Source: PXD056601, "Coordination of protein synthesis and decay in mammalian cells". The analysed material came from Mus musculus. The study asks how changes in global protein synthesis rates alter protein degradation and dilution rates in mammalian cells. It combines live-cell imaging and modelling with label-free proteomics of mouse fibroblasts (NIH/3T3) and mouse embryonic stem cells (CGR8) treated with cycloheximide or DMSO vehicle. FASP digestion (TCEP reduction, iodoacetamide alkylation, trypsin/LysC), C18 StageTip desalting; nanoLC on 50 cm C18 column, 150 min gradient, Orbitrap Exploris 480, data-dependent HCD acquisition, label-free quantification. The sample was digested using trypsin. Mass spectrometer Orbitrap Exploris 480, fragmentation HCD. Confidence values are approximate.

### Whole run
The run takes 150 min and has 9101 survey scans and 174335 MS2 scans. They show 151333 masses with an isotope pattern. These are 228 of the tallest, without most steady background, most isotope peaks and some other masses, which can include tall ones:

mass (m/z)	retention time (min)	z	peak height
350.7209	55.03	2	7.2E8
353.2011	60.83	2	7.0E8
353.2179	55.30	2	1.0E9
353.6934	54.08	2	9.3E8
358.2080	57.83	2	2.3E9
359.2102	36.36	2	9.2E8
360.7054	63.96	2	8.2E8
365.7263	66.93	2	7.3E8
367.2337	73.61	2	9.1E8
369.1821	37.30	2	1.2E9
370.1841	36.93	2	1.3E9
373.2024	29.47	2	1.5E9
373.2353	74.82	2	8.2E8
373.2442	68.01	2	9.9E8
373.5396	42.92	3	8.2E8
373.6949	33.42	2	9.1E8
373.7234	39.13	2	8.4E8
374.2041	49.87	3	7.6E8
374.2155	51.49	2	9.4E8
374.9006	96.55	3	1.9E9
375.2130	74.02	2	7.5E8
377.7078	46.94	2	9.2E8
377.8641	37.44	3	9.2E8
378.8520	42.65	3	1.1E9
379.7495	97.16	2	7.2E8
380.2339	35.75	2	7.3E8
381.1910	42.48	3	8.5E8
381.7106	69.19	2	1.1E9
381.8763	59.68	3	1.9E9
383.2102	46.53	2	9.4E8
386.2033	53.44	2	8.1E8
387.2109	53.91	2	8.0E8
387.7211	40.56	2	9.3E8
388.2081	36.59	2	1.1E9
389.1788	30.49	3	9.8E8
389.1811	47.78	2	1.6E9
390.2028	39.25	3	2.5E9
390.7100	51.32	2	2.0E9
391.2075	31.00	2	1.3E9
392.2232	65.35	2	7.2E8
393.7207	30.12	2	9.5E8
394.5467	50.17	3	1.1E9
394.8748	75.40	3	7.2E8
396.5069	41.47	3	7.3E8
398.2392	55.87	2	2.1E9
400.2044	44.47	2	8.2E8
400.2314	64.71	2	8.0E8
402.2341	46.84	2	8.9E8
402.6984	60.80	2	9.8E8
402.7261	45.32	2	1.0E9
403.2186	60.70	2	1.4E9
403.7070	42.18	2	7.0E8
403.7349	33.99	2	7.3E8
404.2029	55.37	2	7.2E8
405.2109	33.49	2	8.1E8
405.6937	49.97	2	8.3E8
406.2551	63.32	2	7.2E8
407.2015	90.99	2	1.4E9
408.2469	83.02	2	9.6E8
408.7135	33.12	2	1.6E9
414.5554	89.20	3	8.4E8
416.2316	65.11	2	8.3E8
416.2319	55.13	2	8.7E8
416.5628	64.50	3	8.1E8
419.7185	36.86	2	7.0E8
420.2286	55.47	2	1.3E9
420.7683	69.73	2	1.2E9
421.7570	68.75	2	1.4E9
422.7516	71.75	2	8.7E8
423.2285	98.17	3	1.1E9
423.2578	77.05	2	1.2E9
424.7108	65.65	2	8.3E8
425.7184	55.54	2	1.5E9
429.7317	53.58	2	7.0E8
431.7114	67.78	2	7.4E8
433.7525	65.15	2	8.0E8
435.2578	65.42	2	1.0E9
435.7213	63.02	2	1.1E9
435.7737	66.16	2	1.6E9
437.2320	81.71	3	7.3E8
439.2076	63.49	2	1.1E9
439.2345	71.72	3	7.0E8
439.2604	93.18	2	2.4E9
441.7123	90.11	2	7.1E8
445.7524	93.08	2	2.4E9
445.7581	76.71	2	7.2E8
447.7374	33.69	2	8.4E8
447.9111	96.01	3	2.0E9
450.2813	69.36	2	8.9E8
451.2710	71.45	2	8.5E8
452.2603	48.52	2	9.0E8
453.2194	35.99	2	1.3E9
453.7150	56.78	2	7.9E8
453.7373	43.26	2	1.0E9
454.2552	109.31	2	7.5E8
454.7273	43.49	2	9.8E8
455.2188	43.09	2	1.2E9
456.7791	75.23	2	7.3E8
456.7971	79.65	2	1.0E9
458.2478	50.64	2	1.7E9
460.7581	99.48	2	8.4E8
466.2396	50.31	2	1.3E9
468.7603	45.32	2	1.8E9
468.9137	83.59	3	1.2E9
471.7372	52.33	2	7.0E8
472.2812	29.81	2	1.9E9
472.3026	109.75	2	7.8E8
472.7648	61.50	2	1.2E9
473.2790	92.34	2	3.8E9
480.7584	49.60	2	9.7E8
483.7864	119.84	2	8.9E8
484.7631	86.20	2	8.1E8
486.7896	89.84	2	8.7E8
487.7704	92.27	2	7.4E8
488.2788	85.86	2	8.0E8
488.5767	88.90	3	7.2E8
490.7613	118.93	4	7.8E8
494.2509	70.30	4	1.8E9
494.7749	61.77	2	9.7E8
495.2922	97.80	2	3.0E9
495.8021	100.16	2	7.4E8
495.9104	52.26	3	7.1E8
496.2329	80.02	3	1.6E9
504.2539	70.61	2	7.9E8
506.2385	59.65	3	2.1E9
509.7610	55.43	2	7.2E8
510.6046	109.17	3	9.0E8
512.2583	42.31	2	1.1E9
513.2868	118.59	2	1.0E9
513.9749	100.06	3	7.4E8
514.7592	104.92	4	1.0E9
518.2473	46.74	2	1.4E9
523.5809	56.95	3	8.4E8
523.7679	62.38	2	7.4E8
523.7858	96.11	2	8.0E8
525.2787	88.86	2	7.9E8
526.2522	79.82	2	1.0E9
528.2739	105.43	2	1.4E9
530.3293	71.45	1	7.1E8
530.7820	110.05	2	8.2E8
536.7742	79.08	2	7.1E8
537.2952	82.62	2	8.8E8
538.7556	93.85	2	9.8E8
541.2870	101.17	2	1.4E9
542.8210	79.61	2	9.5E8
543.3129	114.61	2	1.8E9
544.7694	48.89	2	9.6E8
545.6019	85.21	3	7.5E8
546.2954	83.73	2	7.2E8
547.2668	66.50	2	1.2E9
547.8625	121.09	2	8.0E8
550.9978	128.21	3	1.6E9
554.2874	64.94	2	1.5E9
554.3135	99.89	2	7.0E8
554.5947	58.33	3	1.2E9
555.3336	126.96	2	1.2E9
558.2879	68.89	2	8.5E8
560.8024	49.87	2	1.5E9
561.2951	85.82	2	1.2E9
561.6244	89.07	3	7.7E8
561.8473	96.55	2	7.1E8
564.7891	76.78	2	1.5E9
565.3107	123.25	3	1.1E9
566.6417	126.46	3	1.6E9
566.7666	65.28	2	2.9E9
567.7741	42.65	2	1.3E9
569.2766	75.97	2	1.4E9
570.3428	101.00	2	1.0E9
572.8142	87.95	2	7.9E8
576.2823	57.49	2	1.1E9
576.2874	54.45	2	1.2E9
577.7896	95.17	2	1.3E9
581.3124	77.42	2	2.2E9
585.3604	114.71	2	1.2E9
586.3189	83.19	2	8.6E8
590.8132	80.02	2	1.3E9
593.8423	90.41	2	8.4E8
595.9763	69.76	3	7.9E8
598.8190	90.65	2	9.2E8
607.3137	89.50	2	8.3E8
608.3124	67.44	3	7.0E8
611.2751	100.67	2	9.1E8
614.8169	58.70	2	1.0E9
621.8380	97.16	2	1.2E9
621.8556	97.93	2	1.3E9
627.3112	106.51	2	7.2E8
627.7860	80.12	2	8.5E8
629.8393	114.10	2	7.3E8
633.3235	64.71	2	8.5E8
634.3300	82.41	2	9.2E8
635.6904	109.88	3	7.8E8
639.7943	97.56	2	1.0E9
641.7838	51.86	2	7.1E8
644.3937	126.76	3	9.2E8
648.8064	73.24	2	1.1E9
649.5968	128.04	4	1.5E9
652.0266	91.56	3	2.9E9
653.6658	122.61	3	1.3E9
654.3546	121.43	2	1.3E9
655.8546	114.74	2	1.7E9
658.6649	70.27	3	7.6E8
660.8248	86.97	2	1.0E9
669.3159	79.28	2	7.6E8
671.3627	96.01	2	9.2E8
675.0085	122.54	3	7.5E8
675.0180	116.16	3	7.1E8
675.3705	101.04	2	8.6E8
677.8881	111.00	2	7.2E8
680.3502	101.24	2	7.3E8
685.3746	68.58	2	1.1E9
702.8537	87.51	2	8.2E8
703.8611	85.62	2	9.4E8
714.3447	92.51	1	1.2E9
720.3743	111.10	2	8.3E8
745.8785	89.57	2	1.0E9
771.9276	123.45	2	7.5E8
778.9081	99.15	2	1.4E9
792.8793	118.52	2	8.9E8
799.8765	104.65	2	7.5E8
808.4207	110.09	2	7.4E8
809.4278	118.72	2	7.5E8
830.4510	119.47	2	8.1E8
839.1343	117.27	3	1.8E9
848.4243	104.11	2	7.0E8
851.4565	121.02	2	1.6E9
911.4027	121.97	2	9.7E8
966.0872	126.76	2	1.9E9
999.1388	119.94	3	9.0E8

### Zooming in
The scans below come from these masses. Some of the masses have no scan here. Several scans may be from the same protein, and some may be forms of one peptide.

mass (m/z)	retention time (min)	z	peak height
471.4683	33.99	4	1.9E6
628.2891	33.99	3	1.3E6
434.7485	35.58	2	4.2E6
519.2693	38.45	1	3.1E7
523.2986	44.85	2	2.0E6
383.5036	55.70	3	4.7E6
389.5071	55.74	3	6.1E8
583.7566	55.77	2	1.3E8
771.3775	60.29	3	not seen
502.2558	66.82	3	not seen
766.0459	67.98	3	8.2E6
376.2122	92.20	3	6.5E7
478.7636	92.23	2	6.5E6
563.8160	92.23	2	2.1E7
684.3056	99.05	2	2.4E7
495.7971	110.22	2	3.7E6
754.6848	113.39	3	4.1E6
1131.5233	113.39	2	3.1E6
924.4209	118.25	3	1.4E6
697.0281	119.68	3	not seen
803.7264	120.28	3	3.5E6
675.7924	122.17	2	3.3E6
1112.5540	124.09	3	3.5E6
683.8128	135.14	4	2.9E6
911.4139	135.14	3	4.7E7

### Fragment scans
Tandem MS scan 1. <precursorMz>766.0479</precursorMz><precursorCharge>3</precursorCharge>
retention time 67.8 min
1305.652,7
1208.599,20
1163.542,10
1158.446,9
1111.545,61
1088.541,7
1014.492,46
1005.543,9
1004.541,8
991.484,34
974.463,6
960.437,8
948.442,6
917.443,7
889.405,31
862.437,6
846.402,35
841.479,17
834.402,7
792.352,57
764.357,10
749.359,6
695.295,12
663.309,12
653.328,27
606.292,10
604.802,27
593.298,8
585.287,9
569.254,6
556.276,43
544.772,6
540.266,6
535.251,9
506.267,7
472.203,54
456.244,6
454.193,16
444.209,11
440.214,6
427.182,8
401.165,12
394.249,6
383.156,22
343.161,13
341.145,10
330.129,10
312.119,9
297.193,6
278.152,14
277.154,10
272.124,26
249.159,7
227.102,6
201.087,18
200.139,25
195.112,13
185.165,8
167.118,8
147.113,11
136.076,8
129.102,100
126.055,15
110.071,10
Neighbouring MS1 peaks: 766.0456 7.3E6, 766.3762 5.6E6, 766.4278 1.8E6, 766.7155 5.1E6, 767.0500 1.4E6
Peak identities: y1 at 147.11; y2 at 278.15; y4 at 506.27; y7 at 846.40; y8 at 917.44; y9 at 1014.49; y10 at 1111.55; y10^2 at 556.28; y11 at 1208.60; y11^2 at 604.80; y12 at 1305.65; y12^2 at 653.33; b2 at 200.14; b3 at 297.19; b4 at 394.25; b9 at 862.44; b10 at 991.48; b11 at 1088.54; b11^2 at 544.77; b12^2 at 593.30; y1-H2O at 129.10; b10-NH3 at 974.46; internal-PQD at 341.15; internal-QDV at 343.16; internal-PQDV at 440.21; internal-QDVE at 472.20; internal-PPPGGE at 535.25; internal-PQDVE at 569.25; internal-PPAPQD at 606.29
Putative peptide: AKPPPGGEQEPPPPAPQDVEMK, almost certain, 99%

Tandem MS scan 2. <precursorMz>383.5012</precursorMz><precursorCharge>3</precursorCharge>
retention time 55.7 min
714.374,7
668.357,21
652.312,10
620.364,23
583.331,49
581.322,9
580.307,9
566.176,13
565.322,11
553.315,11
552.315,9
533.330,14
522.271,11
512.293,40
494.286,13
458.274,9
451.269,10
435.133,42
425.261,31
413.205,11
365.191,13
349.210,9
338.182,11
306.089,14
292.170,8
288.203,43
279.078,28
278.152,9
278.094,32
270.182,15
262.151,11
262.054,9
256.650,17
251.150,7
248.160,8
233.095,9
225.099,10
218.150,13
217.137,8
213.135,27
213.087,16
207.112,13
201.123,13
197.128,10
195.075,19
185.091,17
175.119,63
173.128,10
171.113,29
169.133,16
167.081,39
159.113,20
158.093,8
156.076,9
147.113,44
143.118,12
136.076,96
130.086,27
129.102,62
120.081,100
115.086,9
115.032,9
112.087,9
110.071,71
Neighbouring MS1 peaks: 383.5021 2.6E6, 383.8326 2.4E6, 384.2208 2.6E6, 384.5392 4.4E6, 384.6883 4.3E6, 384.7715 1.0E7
Peak identities: y1 at 175.12; y2 at 288.20; y3 at 425.26; y3^2 at 213.14; y4 at 512.29; y4^2 at 256.65; y5 at 583.33; y5^2 at 292.17; y6 at 714.37; y7^2 at 413.21; b3 at 435.13; b4 at 566.18; y1-NH3 at 158.09; y4-H2O at 494.29; y5-H2O at 565.32; b2-H2O at 306.09; internal-SH at 225.10; internal-HL at 251.15; internal-SHL at 338.18; immonium H at 110.07; immonium R-NH3 at 112.09; immonium Y at 136.08
Putative peptide: C[Carbamidomethyl]YE[Dehydrated]MASHLR, highly likely, 85%; else something unlisted, less likely, 15%

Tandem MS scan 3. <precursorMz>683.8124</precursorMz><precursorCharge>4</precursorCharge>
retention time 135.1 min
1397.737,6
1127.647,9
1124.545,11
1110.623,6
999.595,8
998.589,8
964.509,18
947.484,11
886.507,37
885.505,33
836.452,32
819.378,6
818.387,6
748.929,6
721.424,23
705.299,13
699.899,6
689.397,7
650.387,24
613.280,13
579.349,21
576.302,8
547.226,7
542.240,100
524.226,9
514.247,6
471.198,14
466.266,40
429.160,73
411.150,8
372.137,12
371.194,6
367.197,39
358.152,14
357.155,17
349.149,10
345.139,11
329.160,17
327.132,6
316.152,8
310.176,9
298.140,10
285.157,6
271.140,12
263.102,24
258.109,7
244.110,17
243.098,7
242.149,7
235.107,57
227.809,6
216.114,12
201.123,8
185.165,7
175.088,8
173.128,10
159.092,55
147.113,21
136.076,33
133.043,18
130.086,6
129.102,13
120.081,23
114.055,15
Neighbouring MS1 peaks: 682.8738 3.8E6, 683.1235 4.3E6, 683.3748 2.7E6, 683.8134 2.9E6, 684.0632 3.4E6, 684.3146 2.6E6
Peak identities: y1 at 147.11; y2 at 310.18; y3 at 367.20; y4 at 466.27; y5 at 579.35; y6 at 650.39; y7 at 721.42; y8 at 836.45; y9 at 964.51; y10 at 1124.55; b1 at 114.06; b3 at 357.16; b4 at 471.20; b5 at 542.24; b6 at 705.30; b7 at 818.39; y1-H2O at 129.10; y1-NH3 at 130.09; y9-NH3 at 947.48; b5-H2O at 524.23; a3 at 329.16; internal-SL-CO at 173.13; internal-SL at 201.12; internal-GW-CO at 216.11; internal-AY at 235.11; internal-GW at 244.11; internal-DAA at 258.11; internal-IDS-H2O at 298.14; internal-IDS at 316.15; internal-ADGT at 345.14; internal-NAY at 349.15; internal-GWN at 358.15; internal-DAAI at 371.19; immonium C(cam) at 133.04; immonium Y at 136.08; immonium W at 159.09
Putative peptide: [Acetyl]-AGWNAYIDSLMADGTC[Carbamidomethyl]QDAAIVGYK, almost certain, 99%

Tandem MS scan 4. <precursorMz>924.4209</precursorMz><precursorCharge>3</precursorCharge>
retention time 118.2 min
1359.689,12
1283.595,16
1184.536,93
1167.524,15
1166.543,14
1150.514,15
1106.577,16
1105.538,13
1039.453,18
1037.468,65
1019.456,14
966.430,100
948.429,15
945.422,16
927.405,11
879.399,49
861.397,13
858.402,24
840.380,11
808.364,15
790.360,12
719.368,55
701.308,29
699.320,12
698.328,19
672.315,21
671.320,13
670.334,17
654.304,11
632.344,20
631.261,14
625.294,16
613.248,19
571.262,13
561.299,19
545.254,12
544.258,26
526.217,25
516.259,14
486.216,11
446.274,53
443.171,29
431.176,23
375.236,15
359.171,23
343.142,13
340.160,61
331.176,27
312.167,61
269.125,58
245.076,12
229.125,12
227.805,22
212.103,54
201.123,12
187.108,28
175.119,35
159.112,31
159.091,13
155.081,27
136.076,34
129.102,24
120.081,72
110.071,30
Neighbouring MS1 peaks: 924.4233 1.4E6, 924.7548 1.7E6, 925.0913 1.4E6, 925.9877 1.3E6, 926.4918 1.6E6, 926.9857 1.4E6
Peak identities: y1 at 175.12; y3 at 375.24; y4 at 446.27; y5 at 561.30; y6 at 632.34; y7 at 719.37; y8 at 879.40; y9 at 966.43; y10 at 1037.47; y11 at 1184.54; y12 at 1283.60; b2 at 187.11; b4 at 431.18; b5 at 544.26; b6 at 672.32; b7 at 858.40; b8 at 945.42; y8-H2O at 861.40; y9-H2O at 948.43; y10-H2O at 1019.46; y11-H2O at 1166.54; y11-NH3 at 1167.52; b6-H2O at 654.30; b7-H2O at 840.38; a2 at 159.11; internal-TV at 201.12; internal-ED at 245.08; internal-EDLQ at 486.22; immonium F at 120.08; immonium W at 159.09
Putative peptide: SVEDLQWSPTEDTVFASC[Carbamidomethyl]SADASIR, almost certain, 99%

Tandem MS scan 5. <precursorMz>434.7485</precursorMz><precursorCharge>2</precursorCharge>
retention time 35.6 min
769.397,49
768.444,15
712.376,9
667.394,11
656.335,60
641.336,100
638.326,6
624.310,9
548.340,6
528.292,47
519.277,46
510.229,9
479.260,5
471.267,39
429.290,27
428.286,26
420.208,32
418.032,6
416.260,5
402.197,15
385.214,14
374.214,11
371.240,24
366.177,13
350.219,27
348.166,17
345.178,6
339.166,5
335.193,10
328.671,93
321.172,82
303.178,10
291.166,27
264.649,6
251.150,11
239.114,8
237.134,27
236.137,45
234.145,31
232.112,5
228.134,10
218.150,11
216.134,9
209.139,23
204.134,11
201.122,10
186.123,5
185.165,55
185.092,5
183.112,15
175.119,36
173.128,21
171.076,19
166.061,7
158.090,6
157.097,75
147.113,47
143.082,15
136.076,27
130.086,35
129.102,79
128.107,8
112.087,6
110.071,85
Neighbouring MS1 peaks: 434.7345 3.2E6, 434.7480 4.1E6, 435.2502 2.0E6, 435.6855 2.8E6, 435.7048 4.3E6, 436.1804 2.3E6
Peak identities: y1 at 147.11; y2 at 204.13; y3 at 291.17; y4 at 420.21; y5 at 519.28; y6 at 656.34; y6^2 at 328.67; y7^2 at 385.21; b3 at 350.22; y1-H2O at 129.10; y1-NH3 at 130.09; y2-H2O at 186.12; y4-H2O at 402.20; y6-H2O at 638.33; a2 at 185.17; internal-HVE-H2O at 348.17; internal-HVE at 366.18; internal-IHVE at 479.26; immonium H at 110.07
Putative peptide: VIHVESGK, almost certain, 99%

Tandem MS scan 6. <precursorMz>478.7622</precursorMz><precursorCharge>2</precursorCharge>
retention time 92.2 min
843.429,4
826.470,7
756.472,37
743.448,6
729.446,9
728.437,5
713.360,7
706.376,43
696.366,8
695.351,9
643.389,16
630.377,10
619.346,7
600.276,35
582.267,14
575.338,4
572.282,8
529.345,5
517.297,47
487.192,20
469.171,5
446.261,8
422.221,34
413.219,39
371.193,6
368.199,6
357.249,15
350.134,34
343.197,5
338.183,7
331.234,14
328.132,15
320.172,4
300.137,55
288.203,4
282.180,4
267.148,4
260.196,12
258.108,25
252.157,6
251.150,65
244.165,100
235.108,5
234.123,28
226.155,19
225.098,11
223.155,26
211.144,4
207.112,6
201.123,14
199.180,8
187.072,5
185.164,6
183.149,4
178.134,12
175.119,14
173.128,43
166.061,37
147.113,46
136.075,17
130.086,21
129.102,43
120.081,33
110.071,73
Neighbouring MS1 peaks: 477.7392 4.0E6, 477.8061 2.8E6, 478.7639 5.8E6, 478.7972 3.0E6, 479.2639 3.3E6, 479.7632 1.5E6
Peak identities: y1 at 147.11; y2 at 244.17; y3 at 357.25; y5 at 619.35; y6 at 706.38; y7 at 843.43; y7^2 at 422.22; b2 at 251.15; b3 at 338.18; b5 at 600.28; b6 at 713.36; y1-H2O at 129.10; y1-NH3 at 130.09; y2-H2O at 226.16; y7-H2O^2 at 413.22; b3-H2O at 320.17; b4-H2O^2 at 234.12; b5-H2O at 582.27; b6-H2O at 695.35; a2 at 223.16; a5 at 572.28; internal-LP-CO at 183.15; internal-SF-CO at 207.11; internal-LP at 211.14; internal-HS at 225.10; internal-SF at 235.11; internal-SFD at 350.13; internal-HSFD at 487.19; immonium H at 110.07; immonium F at 120.08
Putative peptide: LHSFDLPK, almost certain, 99%

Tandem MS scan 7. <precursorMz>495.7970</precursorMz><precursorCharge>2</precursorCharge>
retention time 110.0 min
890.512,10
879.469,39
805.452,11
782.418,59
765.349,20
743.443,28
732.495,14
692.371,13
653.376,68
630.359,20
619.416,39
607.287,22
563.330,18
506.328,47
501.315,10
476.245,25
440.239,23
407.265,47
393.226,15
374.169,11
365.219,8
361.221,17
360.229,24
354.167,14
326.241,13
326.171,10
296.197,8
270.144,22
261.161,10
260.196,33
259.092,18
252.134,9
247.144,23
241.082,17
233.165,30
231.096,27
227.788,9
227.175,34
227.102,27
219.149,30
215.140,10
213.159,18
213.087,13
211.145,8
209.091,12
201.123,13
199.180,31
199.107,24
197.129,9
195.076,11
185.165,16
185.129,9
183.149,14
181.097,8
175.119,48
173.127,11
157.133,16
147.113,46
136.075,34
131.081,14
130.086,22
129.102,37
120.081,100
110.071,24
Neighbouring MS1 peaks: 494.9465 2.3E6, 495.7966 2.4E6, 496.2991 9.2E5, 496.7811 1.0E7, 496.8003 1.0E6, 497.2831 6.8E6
Peak identities: y1 at 147.11; y2 at 260.20; y3 at 407.27; y4 at 506.33; y5 at 619.42; y6 at 732.50; b2 at 259.09; y1-H2O at 129.10; y1-NH3 at 130.09; b2-H2O at 241.08; b3-H2O at 354.17; a2 at 231.10; internal-ILV at 326.24; internal-LVF at 360.23; immonium F at 120.08
Putative peptide: EEILVFIK, almost certain, 99%
Probable second peptide in the scan: IPEFIAFR [z=2] - y1 at 175.12; b2 at 211.15; y3 at 393.23; y5 at 653.38; y6 at 782.42; y7 at 879.47

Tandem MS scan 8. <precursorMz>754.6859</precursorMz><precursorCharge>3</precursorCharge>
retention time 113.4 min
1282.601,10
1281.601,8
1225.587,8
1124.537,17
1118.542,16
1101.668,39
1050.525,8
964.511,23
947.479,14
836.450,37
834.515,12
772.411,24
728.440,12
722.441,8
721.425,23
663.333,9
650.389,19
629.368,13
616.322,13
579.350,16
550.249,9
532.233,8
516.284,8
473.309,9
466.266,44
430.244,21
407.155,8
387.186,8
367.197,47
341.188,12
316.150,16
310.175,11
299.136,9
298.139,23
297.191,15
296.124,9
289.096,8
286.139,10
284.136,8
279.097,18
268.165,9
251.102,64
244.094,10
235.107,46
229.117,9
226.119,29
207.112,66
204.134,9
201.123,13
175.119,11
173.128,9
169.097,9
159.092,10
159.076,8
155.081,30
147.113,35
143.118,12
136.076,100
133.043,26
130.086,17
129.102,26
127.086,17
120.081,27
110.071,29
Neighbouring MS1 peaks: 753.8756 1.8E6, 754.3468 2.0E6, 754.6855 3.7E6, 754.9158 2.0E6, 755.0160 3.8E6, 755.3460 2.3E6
Compared with scan 3, the neutral mass is about 470.18 Da lighter. The peaks in common include that scan's y3, y4, y5, y6, y7, y8, y9 and y10. Shifted by that mass: that scan's b6 to 235.11 (b2 here).
Peak identities: y1 at 147.11; y2 at 310.18; y3 at 367.20; y4 at 466.27; y5 at 579.35; y6 at 650.39; y7 at 721.43; y8 at 836.45; y9 at 964.51; y10 at 1124.54; y11 at 1225.59; y12 at 1282.60; b2 at 235.11; b5 at 550.25; b6 at 663.33; y1-H2O at 129.10; y1-NH3 at 130.09; y9-NH3 at 947.48; a2 at 207.11; internal-GT at 159.08; internal-SL-CO at 173.13; internal-SL at 201.12; internal-ID at 229.12; internal-QD at 244.09; internal-C[Carbamidomethyl]Q at 289.10; internal-IDS-H2O at 298.14; internal-IDS at 316.15; immonium C(cam) at 133.04; immonium Y at 136.08
Putative peptide: AYIDSLMADGTC[Carbamidomethyl]QDAAIVGYK, almost certain, 99%

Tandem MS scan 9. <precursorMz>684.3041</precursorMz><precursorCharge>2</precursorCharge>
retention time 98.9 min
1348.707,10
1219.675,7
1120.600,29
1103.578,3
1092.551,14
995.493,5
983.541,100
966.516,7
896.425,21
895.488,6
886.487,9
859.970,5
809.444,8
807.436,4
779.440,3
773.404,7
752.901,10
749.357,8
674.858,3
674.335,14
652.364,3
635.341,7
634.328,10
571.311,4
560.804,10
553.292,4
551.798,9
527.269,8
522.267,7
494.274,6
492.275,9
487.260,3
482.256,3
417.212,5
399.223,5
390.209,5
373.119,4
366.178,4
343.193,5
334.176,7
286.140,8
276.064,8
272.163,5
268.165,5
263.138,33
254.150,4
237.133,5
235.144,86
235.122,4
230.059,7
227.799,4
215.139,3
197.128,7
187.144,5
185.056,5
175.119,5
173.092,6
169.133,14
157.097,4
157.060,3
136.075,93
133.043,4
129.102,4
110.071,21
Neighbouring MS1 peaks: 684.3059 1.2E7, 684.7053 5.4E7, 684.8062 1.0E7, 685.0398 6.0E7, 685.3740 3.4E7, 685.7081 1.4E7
Peak identities: y1 at 175.12; y5 at 487.26; y6 at 634.33; y7 at 749.36; y8 at 896.43; y9 at 995.49; y10 at 1092.55; b2 at 276.06; b3 at 373.12; y7-H2O^2 at 366.18; a1 at 133.04
Putative peptide: C[Carbamidomethyl]DPVFDFGTGPR, highly likely, 90%
Probable second peptide in the scan: YVATLGVEVHPLVFHTNR [z=3] - b2 at 263.14; b3 at 334.18; y3 at 390.21; y4 at 527.27; y5 at 674.34; y6 at 773.40; y7 at 886.49; y8 at 983.54; y9 at 1120.60; y10 at 1219.68; y11 at 1348.71

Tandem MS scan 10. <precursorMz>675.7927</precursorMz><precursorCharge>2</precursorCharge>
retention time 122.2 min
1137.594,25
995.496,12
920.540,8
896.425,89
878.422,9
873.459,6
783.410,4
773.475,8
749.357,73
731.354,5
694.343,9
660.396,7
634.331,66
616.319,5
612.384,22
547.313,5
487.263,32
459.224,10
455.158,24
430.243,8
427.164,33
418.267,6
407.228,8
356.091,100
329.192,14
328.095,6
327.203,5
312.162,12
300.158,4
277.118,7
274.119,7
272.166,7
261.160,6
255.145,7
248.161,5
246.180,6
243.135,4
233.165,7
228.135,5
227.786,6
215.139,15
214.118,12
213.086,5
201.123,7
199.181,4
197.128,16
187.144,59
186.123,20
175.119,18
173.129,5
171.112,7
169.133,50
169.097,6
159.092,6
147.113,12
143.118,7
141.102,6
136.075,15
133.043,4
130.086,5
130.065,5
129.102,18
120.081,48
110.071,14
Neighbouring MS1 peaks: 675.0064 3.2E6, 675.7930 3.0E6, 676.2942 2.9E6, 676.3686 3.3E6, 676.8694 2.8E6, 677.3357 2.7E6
Compared with scan 9, the neutral mass is about 17.02 Da lighter. The peaks in common include that scan's y1, y5, y6, y7, y8 and y9. Moved by the same mass: that scan's b3 to 356.09.
Peak identities: y1 at 175.12; y3 at 329.19; y4 at 430.24; y5 at 487.26; y6 at 634.33; y7 at 749.36; y8 at 896.43; y9 at 995.50; b3 at 356.09; b4 at 455.16; y2-NH3 at 255.15; y6-H2O at 616.32; y7-H2O at 731.35; y8-H2O at 878.42; a3 at 328.10; a4 at 427.16; internal-PV-CO at 169.13; internal-PV at 197.13; internal-DP at 213.09; internal-DPVF at 459.22; immonium F at 120.08
Putative peptide: C[Pyro-carbamidomethyl]DPVFDFGTGPR, more likely than not, 70%; else something unlisted, less likely, 30%

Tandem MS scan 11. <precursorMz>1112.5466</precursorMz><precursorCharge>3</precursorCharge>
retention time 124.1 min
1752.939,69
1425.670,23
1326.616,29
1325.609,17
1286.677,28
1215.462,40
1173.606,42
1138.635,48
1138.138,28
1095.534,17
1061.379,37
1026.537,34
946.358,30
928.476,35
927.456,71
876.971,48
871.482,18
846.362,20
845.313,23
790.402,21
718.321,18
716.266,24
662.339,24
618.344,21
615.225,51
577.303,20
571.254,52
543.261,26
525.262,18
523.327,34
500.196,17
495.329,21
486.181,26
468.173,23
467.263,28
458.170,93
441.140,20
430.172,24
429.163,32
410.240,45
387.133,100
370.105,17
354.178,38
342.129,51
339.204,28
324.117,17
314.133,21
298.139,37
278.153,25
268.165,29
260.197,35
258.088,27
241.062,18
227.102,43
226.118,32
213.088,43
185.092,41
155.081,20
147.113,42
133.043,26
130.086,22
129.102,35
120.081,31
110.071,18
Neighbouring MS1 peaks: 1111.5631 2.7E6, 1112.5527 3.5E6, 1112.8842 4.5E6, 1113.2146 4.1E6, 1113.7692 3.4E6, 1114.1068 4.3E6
Peak identities: y1 at 147.11; y2 at 260.20; y6 at 662.34; y7 at 790.40; y8 at 927.46; y9 at 1026.54; y10 at 1173.61; y11 at 1286.68; y15 at 1752.94; y15^2 at 876.97; y21^2 at 1138.14; b2 at 213.09; b3 at 342.13; b4 at 429.16; b5 at 486.18; b6 at 615.23; b7 at 716.27; b8 at 845.31; b9 at 946.36; b10 at 1061.38; b12 at 1215.46; y1-H2O at 129.10; y1-NH3 at 130.09; b3-H2O at 324.12; b5-H2O at 468.17; a2 at 185.09; a3 at 314.13; internal-PG at 155.08; internal-PQ at 226.12; internal-PE at 227.10; internal-PGL at 268.17; internal-LPQ at 339.20; internal-PQQ at 354.18; internal-ALPQ at 410.24; internal-LPQQ at 467.26; internal-PESGE at 500.20; internal-PGLAAL at 523.33; immonium H at 110.07; immonium F at 120.08; y21^2 isotope at 1138.64
Putative peptide: DPESGETETDPGLAALPQQLLFVHQGETDLK, almost certain, 99%

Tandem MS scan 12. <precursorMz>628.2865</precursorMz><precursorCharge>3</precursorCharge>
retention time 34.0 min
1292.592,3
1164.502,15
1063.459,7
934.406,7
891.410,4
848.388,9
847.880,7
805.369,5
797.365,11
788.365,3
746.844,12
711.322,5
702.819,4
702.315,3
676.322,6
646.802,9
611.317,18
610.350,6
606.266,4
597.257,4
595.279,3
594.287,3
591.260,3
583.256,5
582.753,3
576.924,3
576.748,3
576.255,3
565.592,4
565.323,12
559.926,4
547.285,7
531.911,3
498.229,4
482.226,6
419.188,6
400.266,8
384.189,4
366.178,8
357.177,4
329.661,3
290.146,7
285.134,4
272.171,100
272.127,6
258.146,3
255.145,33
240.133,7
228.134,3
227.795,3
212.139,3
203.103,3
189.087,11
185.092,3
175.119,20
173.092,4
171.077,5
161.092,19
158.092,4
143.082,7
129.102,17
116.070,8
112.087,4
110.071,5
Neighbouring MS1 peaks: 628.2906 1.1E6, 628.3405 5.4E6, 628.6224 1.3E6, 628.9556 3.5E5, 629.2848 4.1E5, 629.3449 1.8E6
Peak identities: y1 at 175.12; y2 at 290.15; y3 at 419.19; y4 at 547.29; y5 at 676.32; y6 at 805.37; y7 at 934.41; y8 at 1063.46; y9 at 1164.50; y9^2 at 582.75; y10 at 1292.59; y10^2 at 646.80; y11^2 at 711.32; y12^2 at 746.84; y13^3 at 531.91; y14^2 at 847.88; y14^3 at 565.59; y15^2 at 891.41; b2 at 189.09; b6 at 591.26; b14^2 at 797.37; y1-NH3 at 158.09; y5-H2O^2 at 329.66; y11-H2O^2 at 702.32; y11-NH3^2 at 702.82; b2-H2O at 171.08; b3-H2O at 272.13; b14-H2O^2 at 788.37; a2 at 161.09; immonium R-NH3 at 112.09; y14^2 isotope at 848.39
Putative peptide: TSTTAEKTEEEEKEDR, almost certain, 99%

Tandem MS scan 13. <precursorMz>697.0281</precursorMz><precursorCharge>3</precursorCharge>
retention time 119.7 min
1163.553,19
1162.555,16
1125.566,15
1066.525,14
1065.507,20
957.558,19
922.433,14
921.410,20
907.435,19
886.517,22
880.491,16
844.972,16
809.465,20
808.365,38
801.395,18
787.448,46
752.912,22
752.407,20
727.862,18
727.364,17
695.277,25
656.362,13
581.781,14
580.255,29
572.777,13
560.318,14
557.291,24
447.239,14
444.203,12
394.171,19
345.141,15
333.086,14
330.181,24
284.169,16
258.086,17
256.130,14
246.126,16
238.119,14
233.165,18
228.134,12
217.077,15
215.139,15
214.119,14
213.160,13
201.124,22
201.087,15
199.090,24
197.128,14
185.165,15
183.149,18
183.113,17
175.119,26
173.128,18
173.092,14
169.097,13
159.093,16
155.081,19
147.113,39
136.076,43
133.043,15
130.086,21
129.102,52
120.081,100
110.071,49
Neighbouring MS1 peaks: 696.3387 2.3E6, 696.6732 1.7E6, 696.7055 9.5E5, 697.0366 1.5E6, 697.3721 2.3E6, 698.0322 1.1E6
Peak identities: y1 at 147.11; y3 at 394.17; y4 at 580.26; y5 at 695.28; y6 at 808.37; y7 at 907.44; y9 at 1065.51; y10 at 1162.56; y10^2 at 581.78; b4 at 444.20; b5 at 557.29; b6 at 656.36; y1-H2O at 129.10; y1-NH3 at 130.09; y10-H2O^2 at 572.78; b2-H2O at 169.10; internal-GTP-H2O at 238.12; internal-GTP at 256.13; internal-SEQ at 345.14; immonium C(cam) at 133.04; immonium W at 159.09; y10 isotope at 1163.55
Putative peptide: VSEQIVIGTPGTVLDWC[Carbamidomethyl]SK, almost certain, 99%

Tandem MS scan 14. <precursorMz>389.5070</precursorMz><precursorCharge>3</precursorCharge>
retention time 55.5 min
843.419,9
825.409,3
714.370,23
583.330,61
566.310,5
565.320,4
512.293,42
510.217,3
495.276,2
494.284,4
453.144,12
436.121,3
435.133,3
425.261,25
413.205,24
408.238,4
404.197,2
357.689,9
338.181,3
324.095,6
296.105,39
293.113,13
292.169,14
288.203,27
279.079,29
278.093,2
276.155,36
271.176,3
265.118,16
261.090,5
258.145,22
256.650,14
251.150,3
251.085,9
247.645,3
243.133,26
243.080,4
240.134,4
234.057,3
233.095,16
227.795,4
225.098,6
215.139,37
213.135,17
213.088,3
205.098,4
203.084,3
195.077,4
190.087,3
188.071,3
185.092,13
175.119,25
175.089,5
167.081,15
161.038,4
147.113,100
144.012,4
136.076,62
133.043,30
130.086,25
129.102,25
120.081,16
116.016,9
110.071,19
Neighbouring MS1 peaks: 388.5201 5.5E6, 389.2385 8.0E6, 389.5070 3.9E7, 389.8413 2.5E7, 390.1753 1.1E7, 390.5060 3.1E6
Against scan 2, the neutral mass is about 18.02 Da heavier. Shared peaks include that scan's y2, y3, y3^2, y4, y4^2, y5, y5^2 and y6. Moved by the same mass: scan 2's b3 to 453.14.
Peak identities: y1 at 175.12; y2 at 288.20; y3 at 425.26; y3^2 at 213.14; y4 at 512.29; y4^2 at 256.65; y5 at 583.33; y5^2 at 292.17; y6 at 714.37; y6^2 at 357.69; y7 at 843.42; b3 at 453.14; y2-NH3 at 271.18; y3-NH3 at 408.24; y4-H2O at 494.28; y4-H2O^2 at 247.65; y5-H2O at 565.32; y7-H2O at 825.41; y7-H2O^2 at 413.21; b3-H2O at 435.13; a1 at 133.04; a2 at 296.11; internal-MA-CO at 175.09; internal-MA at 203.08; internal-SH at 225.10; internal-EM-CO at 233.10; internal-EM-H2O at 243.08; internal-HL at 251.15; internal-EM at 261.09; internal-YE-CO at 265.12; internal-YE at 293.11; internal-SHL at 338.18; immonium H at 110.07; immonium Y at 136.08
Putative peptide: C[Carbamidomethyl]YEMASHLR, almost certain, 99%

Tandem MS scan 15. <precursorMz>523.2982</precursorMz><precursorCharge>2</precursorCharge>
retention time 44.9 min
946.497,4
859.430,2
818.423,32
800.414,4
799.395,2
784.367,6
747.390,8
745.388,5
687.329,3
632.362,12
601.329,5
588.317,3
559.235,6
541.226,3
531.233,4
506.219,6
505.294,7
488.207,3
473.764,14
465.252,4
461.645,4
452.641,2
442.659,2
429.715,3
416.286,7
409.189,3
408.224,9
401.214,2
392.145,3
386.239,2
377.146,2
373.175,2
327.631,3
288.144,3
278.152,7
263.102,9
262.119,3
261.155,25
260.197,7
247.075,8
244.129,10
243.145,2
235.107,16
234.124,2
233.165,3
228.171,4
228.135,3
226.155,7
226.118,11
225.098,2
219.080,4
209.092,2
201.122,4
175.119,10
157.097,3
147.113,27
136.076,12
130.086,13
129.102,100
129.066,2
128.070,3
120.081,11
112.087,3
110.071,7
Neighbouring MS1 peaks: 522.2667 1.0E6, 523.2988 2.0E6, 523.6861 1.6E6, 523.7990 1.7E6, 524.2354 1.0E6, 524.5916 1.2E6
Peak identities: y1 at 147.11; y2 at 260.20; y4 at 416.29; y6 at 632.36; y7 at 747.39; y8 at 818.42; y9^2 at 473.76; b2 at 228.17; b7 at 687.33; y1-H2O at 129.10; y1-NH3 at 130.09; y8-H2O at 800.41; y9-NH3^2 at 465.25
Putative peptide: VKADTN[Deamidated]GVIK, highly likely, 95%

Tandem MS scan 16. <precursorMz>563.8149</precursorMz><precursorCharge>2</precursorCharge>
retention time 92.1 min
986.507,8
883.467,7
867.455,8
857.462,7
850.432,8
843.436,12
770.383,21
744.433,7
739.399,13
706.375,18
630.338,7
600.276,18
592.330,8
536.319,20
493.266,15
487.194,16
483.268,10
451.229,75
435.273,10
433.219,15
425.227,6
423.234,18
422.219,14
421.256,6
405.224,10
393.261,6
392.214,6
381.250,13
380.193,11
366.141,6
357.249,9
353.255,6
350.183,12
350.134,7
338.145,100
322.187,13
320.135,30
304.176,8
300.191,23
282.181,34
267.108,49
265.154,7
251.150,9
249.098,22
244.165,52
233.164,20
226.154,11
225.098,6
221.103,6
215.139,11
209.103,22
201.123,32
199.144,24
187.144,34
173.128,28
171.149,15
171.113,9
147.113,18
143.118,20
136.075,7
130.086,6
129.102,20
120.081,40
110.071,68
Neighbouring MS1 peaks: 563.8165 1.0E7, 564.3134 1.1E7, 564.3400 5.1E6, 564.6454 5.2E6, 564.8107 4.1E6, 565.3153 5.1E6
Relative to scan 6, this peptide measures about 170.11 Da heavier. The two peak together, so the shorter may have broken off the longer in the ion source. Recurring here: that scan's y1, y2, y3, y6, y7 and y7^2. Moved by the same mass: scan 6's b2 to 421.26 (b4 here), b5 to 770.38 (b7 here), b6 to 883.47 (b8 here).
Peak identities: y1 at 147.11; y2 at 244.17; y3 at 357.25; y6 at 706.38; y7 at 843.44; y7^2 at 422.22; b2 at 171.11; b4 at 421.26; b7 at 770.38; b8 at 883.47; y1-H2O at 129.10; y1-NH3 at 130.09; y2-H2O at 226.15; a2 at 143.12; a4 at 393.26; internal-SFD at 350.13; internal-HSFD at 487.19; immonium H at 110.07; immonium F at 120.08
Putative peptide: GLLHSFDLPK, almost certain, 99%

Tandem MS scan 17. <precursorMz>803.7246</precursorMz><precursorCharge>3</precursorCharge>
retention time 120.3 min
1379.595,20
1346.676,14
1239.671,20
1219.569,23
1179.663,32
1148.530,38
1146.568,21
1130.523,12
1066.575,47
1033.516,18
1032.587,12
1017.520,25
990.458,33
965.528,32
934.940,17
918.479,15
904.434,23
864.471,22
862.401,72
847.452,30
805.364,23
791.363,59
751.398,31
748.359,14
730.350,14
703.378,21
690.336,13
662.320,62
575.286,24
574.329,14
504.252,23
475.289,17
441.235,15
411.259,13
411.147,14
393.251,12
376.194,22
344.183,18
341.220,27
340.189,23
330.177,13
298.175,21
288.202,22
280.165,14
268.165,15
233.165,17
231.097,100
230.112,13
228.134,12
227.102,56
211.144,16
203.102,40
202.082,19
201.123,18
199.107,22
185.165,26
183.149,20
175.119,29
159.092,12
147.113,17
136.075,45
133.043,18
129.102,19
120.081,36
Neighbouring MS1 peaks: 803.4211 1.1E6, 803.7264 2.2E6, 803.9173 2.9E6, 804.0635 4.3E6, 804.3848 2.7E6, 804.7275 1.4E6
Peak identities: y1 at 175.12; y3 at 376.19; y4 at 504.25; y5 at 575.29; y6 at 662.32; y7 at 791.36; y8 at 862.40; y9 at 990.46; y11 at 1148.53; y12 at 1219.57; y13 at 1379.60; b2 at 231.10; b3 at 344.18; b4 at 441.24; y11-H2O at 1130.52; a2 at 203.10; internal-LP-CO at 183.15; internal-LS at 201.12; internal-SN at 202.08; internal-LP at 211.14; internal-TQ at 230.11; internal-PLS-H2O at 280.17; internal-PLS at 298.18; internal-ELP at 340.19; internal-LPLS at 411.26; immonium C(cam) at 133.04; immonium Y at 136.08
Putative peptide: TELPLSLYLC[Carbamidomethyl]AGTQAESAQSNR, almost certain, 99%
Probable second peptide in the scan: LFSLELVDESGEIR [z=2] - y2 at 288.20; y7 at 805.36; y8 at 904.43; y9 at 1017.52; y10 at 1146.57; y12 at 1346.68

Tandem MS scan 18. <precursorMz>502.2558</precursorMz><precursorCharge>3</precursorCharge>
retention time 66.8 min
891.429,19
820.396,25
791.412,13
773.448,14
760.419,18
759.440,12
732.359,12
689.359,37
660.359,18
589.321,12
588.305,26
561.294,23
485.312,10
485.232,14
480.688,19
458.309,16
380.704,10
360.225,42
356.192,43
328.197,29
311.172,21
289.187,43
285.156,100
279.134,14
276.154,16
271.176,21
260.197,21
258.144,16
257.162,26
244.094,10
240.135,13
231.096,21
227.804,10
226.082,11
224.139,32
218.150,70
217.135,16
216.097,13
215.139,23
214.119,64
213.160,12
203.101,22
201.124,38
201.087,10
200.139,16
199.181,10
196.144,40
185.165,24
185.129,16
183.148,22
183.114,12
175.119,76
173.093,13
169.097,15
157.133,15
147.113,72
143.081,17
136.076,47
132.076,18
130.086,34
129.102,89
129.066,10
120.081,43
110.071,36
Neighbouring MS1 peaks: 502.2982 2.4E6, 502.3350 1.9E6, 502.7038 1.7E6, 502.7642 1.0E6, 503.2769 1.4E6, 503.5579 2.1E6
Peak identities: no assignments
Putative peptide: no peptide assigned

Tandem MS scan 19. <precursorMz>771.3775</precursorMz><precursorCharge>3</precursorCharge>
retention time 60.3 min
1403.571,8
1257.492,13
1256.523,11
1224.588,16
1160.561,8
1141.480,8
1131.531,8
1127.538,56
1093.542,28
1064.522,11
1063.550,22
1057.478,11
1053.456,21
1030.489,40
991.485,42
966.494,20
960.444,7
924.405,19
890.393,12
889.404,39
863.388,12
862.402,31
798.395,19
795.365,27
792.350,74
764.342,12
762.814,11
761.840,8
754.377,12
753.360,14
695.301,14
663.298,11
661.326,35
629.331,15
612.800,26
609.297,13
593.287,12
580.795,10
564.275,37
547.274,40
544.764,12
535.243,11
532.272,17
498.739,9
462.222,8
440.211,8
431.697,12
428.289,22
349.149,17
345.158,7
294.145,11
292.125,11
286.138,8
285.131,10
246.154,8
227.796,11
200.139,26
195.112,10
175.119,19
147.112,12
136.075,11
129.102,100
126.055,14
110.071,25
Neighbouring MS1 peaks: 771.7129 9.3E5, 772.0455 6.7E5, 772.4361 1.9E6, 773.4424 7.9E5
Relative to scan 1, this peptide measures about 15.99 Da heavier. Recurring here: that scan's b2, b10, b11^2, b12^2 and y1. Moved by the same mass, divided by the ion's charge: scan 1's y2 to 294.15, y7 to 862.40, y9 to 1030.49, y10 to 1127.54, y10^2 to 564.28.
Peak identities: y1 at 147.11; y2 at 294.15; y7 at 862.40; y7^2 at 431.70; y9 at 1030.49; y10 at 1127.54; y10^2 at 564.28; y11 at 1224.59; y11^2 at 612.80; y12^2 at 661.33; b2 at 200.14; b5^2 at 246.15; b10 at 991.49; b11^2 at 544.76; b12^2 at 593.29; y1-H2O at 129.10; y7-CH4SO at 798.40; y9-CH4SO at 966.49; y10-CH4SO^2 at 532.27; internal-PQDV at 440.21
Putative peptide: AKPPPGGEQEPPPPAPQDVEM[Oxidation]K, highly likely, 90%

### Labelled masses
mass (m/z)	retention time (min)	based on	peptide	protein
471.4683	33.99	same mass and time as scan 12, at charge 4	TSTTAEKTEEEEKEDR	Ddx19a
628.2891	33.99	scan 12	TSTTAEKTEEEEKEDR	Ddx19a
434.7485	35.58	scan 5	VIHVESGK	Smarca4
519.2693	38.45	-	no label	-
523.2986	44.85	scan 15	VKADTN[Deamidated]GVIK	Ddx19a
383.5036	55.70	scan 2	C[Carbamidomethyl]YE[Dehydrated]MASHLR	Pfn1
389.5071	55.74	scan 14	C[Carbamidomethyl]YEMASHLR	Pfn1
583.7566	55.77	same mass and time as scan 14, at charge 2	C[Carbamidomethyl]YEMASHLR	Pfn1
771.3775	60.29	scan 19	AKPPPGGEQEPPPPAPQDVEM[Oxidation]K	Psmd3
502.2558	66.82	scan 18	no label	-
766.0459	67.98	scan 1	AKPPPGGEQEPPPPAPQDVEMK	Psmd3
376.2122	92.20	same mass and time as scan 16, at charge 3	GLLHSFDLPK	Eif2a
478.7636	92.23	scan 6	LHSFDLPK	Eif2a
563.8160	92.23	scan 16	GLLHSFDLPK	Eif2a
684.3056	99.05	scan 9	C[Carbamidomethyl]DPVFDFGTGPR	Eif2a
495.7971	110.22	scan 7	EEILVFIK	Rabggtb
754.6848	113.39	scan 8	AYIDSLMADGTC[Carbamidomethyl]QDAAIVGYK	Pfn1
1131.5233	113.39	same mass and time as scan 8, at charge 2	AYIDSLMADGTC[Carbamidomethyl]QDAAIVGYK	Pfn1
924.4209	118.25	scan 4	SVEDLQWSPTEDTVFASC[Carbamidomethyl]SADASIR	Grwd1
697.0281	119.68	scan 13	VSEQIVIGTPGTVLDWC[Carbamidomethyl]SK	Ddx19a
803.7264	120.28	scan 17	TELPLSLYLC[Carbamidomethyl]AGTQAESAQSNR	Grwd1
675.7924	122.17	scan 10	C[Pyro-carbamidomethyl]DPVFDFGTGPR (uncertain)	Eif2a, if the peptide is right
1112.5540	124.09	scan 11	DPESGETETDPGLAALPQQLLFVHQGETDLK	Grwd1
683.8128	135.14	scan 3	[Acetyl]-AGWNAYIDSLMADGTC[Carbamidomethyl]QDAAIVGYK	Pfn1
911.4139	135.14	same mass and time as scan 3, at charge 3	[Acetyl]-AGWNAYIDSLMADGTC[Carbamidomethyl]QDAAIVGYK	Pfn1

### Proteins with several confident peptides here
- Scans 2, 3, 8 and 14: 3 peptides of Profilin-1 (Pfn1, P62962). These scans cover residues 2-26 and 128-136 of its 140 residues.
- Scans 4, 11 and 17: 3 peptides of Glutamate-rich WD repeat-containing protein 1 (Grwd1, Q810D6). These scans cover residues 81-102, 263-287 and 388-418 of its 446 residues.
- Scans 6, 9 and 16: 3 peptides of Eukaryotic translation initiation factor 2A (Eif2a, Q8BJW6). These scans cover residues 68-77 and 306-317 of its 581 residues. Scan 10 may belong here too.
- Scans 12, 13 and 15: 3 peptides of ATP-dependent RNA helicase DDX19A (Ddx19a, Q61655). These scans cover residues 30-55 and 208-226 of its 478 residues.